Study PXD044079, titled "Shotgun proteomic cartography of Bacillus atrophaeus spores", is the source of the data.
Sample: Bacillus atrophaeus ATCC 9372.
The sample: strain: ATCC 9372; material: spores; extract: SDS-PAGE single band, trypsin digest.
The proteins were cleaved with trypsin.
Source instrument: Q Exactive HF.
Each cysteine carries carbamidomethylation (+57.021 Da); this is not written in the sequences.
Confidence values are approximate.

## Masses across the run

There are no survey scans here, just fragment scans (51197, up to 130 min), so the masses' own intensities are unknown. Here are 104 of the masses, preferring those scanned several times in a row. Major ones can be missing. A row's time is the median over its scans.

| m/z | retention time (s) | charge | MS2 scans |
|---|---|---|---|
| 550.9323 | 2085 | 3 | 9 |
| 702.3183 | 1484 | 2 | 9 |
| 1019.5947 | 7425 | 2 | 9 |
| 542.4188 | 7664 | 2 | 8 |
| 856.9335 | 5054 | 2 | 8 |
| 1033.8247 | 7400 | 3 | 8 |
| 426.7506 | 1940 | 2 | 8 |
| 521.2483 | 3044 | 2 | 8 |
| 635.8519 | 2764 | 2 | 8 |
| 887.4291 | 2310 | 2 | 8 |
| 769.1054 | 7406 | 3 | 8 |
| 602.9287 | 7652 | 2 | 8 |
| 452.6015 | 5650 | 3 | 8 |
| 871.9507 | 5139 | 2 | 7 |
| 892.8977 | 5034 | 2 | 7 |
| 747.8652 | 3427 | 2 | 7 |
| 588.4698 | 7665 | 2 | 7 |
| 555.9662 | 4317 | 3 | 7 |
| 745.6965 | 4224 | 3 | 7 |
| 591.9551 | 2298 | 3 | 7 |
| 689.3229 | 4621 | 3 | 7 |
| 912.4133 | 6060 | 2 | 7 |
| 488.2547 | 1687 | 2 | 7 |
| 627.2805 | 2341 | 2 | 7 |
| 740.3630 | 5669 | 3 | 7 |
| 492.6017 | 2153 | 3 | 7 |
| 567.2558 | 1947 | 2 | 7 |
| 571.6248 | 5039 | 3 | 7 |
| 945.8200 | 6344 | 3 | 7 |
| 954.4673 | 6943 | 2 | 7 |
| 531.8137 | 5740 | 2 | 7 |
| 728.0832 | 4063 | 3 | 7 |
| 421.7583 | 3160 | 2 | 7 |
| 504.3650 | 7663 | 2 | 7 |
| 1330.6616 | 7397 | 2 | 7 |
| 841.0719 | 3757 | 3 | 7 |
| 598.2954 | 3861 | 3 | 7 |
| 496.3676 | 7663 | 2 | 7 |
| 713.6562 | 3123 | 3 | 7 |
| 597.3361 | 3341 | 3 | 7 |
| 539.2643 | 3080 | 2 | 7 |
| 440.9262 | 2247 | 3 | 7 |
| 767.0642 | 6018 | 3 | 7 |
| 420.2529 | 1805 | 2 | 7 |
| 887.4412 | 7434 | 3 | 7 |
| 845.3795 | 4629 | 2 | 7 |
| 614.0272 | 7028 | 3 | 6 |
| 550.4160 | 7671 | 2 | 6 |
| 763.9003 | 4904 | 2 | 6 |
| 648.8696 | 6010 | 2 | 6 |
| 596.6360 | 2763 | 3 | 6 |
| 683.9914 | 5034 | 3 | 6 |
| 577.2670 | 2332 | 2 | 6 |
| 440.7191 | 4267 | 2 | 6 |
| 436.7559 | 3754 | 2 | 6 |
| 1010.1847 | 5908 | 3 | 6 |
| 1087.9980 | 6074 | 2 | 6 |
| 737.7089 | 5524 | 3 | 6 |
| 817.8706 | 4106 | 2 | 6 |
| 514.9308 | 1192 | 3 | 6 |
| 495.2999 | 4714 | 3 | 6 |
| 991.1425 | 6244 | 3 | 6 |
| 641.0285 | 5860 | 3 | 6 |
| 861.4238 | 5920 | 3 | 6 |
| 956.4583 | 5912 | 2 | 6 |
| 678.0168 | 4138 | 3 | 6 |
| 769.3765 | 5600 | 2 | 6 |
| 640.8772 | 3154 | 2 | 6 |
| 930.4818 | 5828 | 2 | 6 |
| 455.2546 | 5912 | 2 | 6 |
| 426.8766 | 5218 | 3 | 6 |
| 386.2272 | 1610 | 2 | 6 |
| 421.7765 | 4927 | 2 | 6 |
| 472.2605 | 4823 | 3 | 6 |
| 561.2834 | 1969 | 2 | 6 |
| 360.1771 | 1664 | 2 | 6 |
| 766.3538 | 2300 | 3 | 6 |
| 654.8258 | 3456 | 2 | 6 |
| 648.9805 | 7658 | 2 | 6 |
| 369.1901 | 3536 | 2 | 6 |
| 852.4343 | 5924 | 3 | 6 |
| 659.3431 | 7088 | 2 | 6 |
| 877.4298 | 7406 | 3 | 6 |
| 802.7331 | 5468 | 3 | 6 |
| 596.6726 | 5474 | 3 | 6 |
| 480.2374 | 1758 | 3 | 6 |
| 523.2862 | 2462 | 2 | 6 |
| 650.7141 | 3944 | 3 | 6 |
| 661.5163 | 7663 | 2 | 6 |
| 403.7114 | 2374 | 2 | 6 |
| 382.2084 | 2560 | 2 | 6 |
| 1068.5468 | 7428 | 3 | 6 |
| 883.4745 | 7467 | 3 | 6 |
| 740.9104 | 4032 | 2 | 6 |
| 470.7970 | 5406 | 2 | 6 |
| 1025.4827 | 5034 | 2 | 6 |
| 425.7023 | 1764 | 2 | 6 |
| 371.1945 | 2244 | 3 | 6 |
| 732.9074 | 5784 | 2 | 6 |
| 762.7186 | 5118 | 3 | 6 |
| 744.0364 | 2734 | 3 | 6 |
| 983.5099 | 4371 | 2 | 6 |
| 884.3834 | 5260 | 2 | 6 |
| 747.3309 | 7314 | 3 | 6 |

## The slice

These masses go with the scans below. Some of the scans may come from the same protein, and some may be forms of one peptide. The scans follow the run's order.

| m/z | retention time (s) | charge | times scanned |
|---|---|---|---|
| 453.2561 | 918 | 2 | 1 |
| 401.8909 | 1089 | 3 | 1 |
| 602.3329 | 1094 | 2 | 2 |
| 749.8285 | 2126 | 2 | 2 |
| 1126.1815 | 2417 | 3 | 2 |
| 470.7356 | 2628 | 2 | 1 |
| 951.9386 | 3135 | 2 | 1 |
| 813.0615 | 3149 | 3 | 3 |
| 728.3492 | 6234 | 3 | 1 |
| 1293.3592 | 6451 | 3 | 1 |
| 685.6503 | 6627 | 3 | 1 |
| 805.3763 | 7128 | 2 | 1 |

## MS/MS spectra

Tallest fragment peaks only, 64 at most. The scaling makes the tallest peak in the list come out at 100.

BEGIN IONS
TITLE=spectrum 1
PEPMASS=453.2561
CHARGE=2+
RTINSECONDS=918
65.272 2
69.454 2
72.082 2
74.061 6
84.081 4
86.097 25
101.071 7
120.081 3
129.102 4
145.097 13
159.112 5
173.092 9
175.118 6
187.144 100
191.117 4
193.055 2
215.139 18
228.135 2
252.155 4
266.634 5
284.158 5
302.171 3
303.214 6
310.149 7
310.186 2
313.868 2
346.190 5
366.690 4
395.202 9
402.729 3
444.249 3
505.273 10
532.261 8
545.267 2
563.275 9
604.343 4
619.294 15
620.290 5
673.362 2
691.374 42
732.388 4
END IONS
Peptide call: TISVSDRK
Confidence: almost certain, 99%
Alternative assignments: none
Peaks accounted for:
72.082 imm(V)
74.061 a1
84.081 imm(K-17)
86.097 imm(L/I)
129.102 y1-18
187.144 a2
215.139 b2
284.158 b3-18
302.171 b3
303.214 y2
346.190 y6^2
402.729 y7^2
444.249 p-18^2
505.273 y4
604.343 y5
673.362 y6-18
691.374 y6

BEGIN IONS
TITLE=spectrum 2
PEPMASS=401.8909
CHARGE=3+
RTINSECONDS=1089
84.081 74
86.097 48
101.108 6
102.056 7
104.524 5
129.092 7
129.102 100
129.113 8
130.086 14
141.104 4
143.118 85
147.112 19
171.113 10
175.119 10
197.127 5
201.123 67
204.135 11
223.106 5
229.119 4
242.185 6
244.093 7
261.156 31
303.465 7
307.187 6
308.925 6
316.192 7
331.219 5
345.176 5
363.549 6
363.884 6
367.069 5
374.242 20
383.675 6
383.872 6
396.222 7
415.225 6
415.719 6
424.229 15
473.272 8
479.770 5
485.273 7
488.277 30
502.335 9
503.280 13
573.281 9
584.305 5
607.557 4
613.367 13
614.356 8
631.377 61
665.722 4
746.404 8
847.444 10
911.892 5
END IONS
Peptide call: DIKTDKEIGGK
Confidence: almost certain, 99%
Alternative assignments: none
Peaks accounted for:
84.081 imm(K-17)
86.097 imm(L/I)
101.108 imm(K)
102.056 imm(E)
129.102 y1-18
130.086 y1-17
143.118 int IG-28
147.112 y1
171.113 int IG
201.123 a2
204.135 y2
229.119 b2
242.185 int IK
261.156 y3
307.187 y6-18^2
316.192 y6^2
345.176 int KTD
363.549 y10^3
363.884 y10^3 M+1
374.242 y4
396.222 p-17^3
415.225 y8-18^2
415.719 b7^2
424.229 y8^2
473.272 int KTDK
479.770 y9-17^2
485.273 y5-18
488.277 y9^2
503.280 y5
573.281 b5
613.367 y6-18
614.356 y6-17
631.377 y6
746.404 y7
847.444 y8

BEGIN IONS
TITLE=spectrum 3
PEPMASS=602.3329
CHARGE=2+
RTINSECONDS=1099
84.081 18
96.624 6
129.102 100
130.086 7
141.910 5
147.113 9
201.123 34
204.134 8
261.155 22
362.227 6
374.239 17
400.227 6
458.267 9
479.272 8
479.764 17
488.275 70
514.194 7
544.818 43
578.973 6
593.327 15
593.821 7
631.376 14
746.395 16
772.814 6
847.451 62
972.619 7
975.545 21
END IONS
The same neutral mass as scan 2, in a different charge state and at about the same time. Recurring here: that scan's y1, y2, y3, y4, y6, y8 and y9^2.
Peptide call: DIKTDKEIGGK
Confidence: almost certain, 99%
Alternative assignments: none
Peaks accounted for:
84.081 imm(K-17)
129.102 y1-18
130.086 y1-17
147.113 y1
201.123 a2
204.134 y2
261.155 y3
374.239 y4
479.272 y9-18^2
479.764 y9-17^2
488.275 y9^2
544.818 y10^2
593.327 p-18^2
593.821 p-17^2
631.376 y6
847.451 y8
975.545 y9

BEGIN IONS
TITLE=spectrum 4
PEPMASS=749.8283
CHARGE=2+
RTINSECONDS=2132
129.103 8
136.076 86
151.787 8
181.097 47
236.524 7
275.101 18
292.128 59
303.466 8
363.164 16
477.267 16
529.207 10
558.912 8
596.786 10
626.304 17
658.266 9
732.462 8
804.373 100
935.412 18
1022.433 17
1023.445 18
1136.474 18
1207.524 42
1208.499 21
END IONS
Peptide call: YQANSMPDDTQTK
Confidence: almost certain, 99%
Alternative assignments: none
Peaks accounted for:
129.103 y1-18
136.076 imm(Y)
275.101 b2-17
292.128 b2
363.164 b3
477.267 y4
658.266 int PDDTQT
804.373 y7
935.412 y8
1022.433 y9
1023.445 y9 M+1
1136.474 y10
1207.524 y11

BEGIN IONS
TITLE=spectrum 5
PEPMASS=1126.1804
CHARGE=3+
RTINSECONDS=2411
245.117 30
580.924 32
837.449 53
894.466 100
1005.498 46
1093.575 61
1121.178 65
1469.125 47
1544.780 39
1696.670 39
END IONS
Peptide call: KSPQGGPVSEDENANGETDQDQAQGPLQTNHK
Confidence: about even, 60%
Alternative assignments: none
Peaks accounted for:
837.449 y7
894.466 y8
1005.498 y9-17
1093.575 y10

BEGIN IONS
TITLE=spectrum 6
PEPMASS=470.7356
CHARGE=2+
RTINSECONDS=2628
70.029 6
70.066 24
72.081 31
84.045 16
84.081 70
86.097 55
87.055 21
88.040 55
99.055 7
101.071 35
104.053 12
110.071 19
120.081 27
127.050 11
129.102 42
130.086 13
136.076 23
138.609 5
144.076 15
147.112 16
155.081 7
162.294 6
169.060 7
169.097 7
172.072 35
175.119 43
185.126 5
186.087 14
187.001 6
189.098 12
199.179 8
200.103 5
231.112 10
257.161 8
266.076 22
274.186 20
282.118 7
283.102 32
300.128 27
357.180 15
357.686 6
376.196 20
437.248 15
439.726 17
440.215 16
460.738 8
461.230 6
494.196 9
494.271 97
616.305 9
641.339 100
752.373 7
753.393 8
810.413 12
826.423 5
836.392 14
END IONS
Peptide call: NGQFGYVR
Confidence: almost certain, 99%
Alternative assignments: none
Peaks accounted for:
72.081 imm(V)
84.045 imm(Q-17)
87.055 a1
101.071 imm(Q)
120.081 imm(F)
136.076 imm(Y)
144.076 a2
172.072 b2
175.119 y1
186.087 int GQ
257.161 y2-17
274.186 y2
282.118 b3-18
283.102 b3-17
300.128 b3
437.248 y3
494.271 y4
641.339 y5
752.373 y6-17
826.423 y7

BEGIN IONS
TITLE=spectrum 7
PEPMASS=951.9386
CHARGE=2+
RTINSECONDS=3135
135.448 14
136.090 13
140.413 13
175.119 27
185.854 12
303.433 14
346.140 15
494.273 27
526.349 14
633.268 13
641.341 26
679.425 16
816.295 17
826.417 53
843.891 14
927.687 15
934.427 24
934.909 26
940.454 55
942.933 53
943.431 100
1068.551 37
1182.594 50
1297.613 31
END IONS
Compared with scan 6, this peptide measures about 962.41 Da heavier. Recurring here: scan 6's y1, y4, y5 and y7.
Peptide call: ESFNQDNKNGQFGYVR
Confidence: almost certain, 99%
Alternative assignments: none
Peaks accounted for:
175.119 y1
346.140 b3-18
494.273 y4
641.341 y5
826.417 y7
843.891 y14^2
940.454 y8
942.933 p-18^2
943.431 p-17^2
1068.551 y9
1182.594 y10
1297.613 y11

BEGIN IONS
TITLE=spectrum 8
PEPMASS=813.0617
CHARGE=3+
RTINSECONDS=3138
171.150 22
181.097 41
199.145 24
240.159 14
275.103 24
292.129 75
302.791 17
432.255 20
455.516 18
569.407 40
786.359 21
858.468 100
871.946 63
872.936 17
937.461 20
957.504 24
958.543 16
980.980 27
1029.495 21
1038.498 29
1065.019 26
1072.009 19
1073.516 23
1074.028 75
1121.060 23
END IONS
Peptide call: YQANSMPDDTQTKVPTIDREK
Confidence: highly likely, 90%
Alternative assignments: none
Peaks accounted for:
275.103 b2-17
292.129 b2
432.255 y3
858.468 y7
871.946 y15^2
937.461 y16^2
980.980 y17^2
1029.495 y18-17^2
1065.019 y19-17^2
1073.516 y19^2

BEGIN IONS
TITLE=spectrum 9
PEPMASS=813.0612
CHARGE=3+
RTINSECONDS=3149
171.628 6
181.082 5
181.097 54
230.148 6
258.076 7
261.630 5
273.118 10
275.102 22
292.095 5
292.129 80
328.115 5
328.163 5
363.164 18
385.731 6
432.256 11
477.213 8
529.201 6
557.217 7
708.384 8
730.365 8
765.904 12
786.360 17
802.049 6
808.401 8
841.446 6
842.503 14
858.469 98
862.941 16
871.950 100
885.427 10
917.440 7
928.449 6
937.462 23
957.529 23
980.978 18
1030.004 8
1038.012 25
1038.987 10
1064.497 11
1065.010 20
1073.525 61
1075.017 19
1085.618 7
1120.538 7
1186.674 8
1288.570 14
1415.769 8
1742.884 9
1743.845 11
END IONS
The same precursor as scan 8 and at about the same time. Recurring here: that scan's b2, y3, y7, y15^2, y16^2, y17^2 and y19^2.
Peptide call: YQANSMPDDTQTKVPTIDREK
Confidence: almost certain, 99%
Alternative assignments: none
Peaks accounted for:
230.148 int TK
273.118 int ANS
275.102 b2-17
292.129 b2
328.115 int PDD
363.164 b3
432.256 y3
477.213 b4
557.217 int PDDTQ
708.384 y12^2
765.904 y13^2
841.446 y7-17
858.469 y7
862.941 y15-18^2
871.950 y15^2
928.449 y16-18^2
937.462 y16^2
957.529 y8
980.978 y17^2
1038.012 y18^2
1065.010 y19-17^2
1073.525 y19^2
1085.618 y9
1186.674 y10
1415.769 y12
1742.884 y15

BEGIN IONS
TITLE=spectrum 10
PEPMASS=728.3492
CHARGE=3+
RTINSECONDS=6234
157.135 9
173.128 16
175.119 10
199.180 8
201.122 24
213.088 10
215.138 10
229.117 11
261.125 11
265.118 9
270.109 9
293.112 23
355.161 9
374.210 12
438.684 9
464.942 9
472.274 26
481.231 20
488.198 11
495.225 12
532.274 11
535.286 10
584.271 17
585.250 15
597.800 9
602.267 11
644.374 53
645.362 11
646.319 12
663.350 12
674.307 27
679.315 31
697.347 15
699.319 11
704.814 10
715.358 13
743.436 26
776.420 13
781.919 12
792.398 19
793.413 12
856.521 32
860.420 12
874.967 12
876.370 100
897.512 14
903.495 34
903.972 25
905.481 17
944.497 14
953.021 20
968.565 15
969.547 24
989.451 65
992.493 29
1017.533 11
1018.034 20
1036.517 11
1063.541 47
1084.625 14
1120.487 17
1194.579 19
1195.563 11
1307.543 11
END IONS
Peptide call: SDSRDISDIMADTIQEMKK
Confidence: highly likely, 90%
Alternative assignments: none
Peaks accounted for:
438.684 b8^2
495.225 b9^2
532.274 y9^2
535.286 y4
597.800 y10^2
646.319 y5-17
663.350 y5
674.307 b6
776.420 y6
860.420 y15-18^2
876.370 b8
989.451 b9
992.493 y8
1063.541 y9
1120.487 b10
1194.579 y10

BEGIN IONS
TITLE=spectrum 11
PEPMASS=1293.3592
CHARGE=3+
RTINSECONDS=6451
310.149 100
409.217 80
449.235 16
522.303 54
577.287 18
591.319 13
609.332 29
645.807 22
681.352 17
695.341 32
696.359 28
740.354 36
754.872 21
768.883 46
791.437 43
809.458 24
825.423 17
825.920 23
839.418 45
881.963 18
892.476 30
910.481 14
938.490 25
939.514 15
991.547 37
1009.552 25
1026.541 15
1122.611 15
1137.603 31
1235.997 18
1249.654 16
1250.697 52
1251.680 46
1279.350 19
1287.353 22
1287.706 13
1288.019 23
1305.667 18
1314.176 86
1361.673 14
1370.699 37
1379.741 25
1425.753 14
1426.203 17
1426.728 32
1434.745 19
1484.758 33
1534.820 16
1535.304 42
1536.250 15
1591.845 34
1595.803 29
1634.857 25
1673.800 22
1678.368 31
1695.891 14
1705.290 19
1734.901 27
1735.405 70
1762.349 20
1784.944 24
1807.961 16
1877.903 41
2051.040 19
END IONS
Peptide call: TAHVISSLTVQLPHVQDAATLVTDKEALVVYQTNSK with an M+1 precursor
Confidence: highly likely, 90%
Alternative assignments: none
Peaks accounted for:
310.149 b3
409.217 b4
449.235 y4
522.303 b5
577.287 y5
591.319 b6-18
609.332 b6
696.359 b7
740.354 y6
791.437 b8-18
809.458 b8
839.418 y7
892.476 b9-18
910.481 b9
938.490 y8
991.547 b10-18
1009.552 b10
1026.541 b20-18^2
1122.611 y10
1137.603 b11
1249.654 b24^2
1250.697 b12
1251.680 y11
1287.353 p-17^3
1305.667 y24-17^2
1314.176 y24^2
1370.699 y25^2
1379.741 y12
1425.753 y26-18^2
1434.745 y26^2
1534.820 y28^2
1595.803 y14
1634.857 y30^2
1678.368 y31^2
1734.901 y32^2
1735.405 y32^2 M+1
1807.961 y16

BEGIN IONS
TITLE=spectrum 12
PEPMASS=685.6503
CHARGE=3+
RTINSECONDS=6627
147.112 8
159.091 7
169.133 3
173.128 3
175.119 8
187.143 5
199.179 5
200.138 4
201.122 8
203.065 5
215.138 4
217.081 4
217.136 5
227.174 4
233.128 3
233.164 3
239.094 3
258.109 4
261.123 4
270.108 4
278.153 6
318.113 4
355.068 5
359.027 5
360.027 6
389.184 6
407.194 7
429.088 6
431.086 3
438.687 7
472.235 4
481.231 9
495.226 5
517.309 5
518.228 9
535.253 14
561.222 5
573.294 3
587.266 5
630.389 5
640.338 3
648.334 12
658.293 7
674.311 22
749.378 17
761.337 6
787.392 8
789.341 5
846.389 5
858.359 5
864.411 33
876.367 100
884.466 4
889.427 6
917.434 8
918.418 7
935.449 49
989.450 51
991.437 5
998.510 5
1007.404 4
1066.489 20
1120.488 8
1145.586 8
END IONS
Relative to scan 10, the neutral mass is about 128.10 Da lighter. Shared peaks include that scan's b6, b8, b8^2, b9, b9^2 and b10. Shifted by that mass: scan 10's y4 to 407.194 (y3 here), y5 to 535.253 (y4 here), y6 to 648.334 (y5 here), y8 to 864.411 (y7 here), y9 to 935.449 (y8 here).
Peptide call: SDSRDISDIMADTIQEMK
Confidence: almost certain, 99%
Alternative assignments: none
Peaks accounted for:
147.112 y1
173.128 int IS-28
187.143 int TI-28
201.122 int IS
203.065 b2
215.138 int TI
217.081 int DT
258.109 int QE
261.123 y2-17
278.153 y2
318.113 int MAD
389.184 y3-18
407.194 y3
438.687 b8^2
472.235 int TIQE
495.226 b9^2
518.228 y4-17
535.253 y4
561.222 b5
587.266 b11-18^2
648.334 y5
674.311 b6
749.378 y6
761.337 b7
858.359 b8-18
864.411 y7
876.367 b8
917.434 y8-18
918.418 y8-17
935.449 y8
989.450 b9
1066.489 y9
1120.488 b10

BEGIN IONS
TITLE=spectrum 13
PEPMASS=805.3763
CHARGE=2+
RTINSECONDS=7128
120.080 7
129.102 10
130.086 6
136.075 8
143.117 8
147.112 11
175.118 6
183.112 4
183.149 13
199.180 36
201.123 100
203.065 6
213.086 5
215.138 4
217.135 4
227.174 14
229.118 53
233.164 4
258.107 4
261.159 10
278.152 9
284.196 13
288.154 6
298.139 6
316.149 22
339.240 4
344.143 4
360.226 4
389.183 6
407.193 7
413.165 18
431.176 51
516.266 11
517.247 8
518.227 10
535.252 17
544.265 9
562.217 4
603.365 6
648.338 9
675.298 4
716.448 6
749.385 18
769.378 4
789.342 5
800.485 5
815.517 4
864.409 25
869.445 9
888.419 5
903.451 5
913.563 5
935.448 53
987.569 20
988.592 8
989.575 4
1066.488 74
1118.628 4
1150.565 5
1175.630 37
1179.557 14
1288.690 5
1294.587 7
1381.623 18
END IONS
Relative to scan 12, this peptide measures about 445.19 Da lighter. Shared peaks include scan 12's y2, y3, y4, y5, y6, y7, y8 and y9. Shifted by that mass: scan 12's b6 to 229.118 (b2 here), b7 to 316.149 (b3 here), b8 to 431.176 (b4 here), b9 to 544.265 (b5 here), b10 to 675.298 (b6 here).
Peptide call: DISDIMADTIQEMK
Confidence: almost certain, 99%
Alternative assignments: none
Peaks accounted for:
129.102 y1-18
130.086 y1-17
147.112 y1
201.123 a2
203.065 int SD
215.138 int TI
229.118 b2
258.107 int QE
278.152 y2
288.154 a3
298.139 b3-18
316.149 b3
389.183 y3-18
407.193 y3
413.165 b4-18
431.176 b4
516.266 a5
517.247 y4-18
518.227 y4-17
535.252 y4
544.265 b5
648.338 y5
675.298 b6
749.385 y6
864.409 y7
935.448 y8
1066.488 y9
1294.587 y11
1381.623 y12

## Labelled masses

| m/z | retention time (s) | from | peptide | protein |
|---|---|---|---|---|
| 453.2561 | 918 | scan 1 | TISVSDRK | Lipoprotein (A0ABM5M0W3) |
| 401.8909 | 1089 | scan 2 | DIKTDKEIGGK | Lipoprotein (A0ABM5M0W3) |
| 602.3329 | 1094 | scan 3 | DIKTDKEIGGK | Lipoprotein (A0ABM5M0W3) |
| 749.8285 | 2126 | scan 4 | YQANSMPDDTQTK | Lipoprotein (A0ABM5M0W3) |
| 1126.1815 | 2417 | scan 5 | KSPQGGPVSEDENANGETDQDQAQGPLQTNHK (uncertain) | Lipoprotein (A0ABM5M0W3), if the peptide is right |
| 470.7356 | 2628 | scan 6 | NGQFGYVR | Lipoprotein (A0ABM5M0W3) |
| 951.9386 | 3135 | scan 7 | ESFNQDNKNGQFGYVR | Lipoprotein (A0ABM5M0W3) |
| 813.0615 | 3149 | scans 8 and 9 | YQANSMPDDTQTKVPTIDREK | Lipoprotein (A0ABM5M0W3) |
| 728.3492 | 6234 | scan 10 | SDSRDISDIMADTIQEMKK | Lipoprotein (A0ABM5M0W3) |
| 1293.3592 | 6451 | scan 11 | TAHVISSLTVQLPHVQDAATLVTDKEALVVYQTNSK with an M+1 precursor | Lipoprotein (A0ABM5M0W3) |
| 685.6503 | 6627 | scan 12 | SDSRDISDIMADTIQEMK | Lipoprotein (A0ABM5M0W3) |
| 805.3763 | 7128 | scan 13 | DISDIMADTIQEMK | Lipoprotein (A0ABM5M0W3) |

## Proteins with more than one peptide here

- Scans 1, 2, 3, 4, 6, 7, 8, 9, 10, 11, 12 and 13: 10 peptides of Lipoprotein (BATR1942_13985, A0ABM5M0W3). These scans cover residues 29-120 and 163-181 of its 212 residues. Scan 5 may belong here too.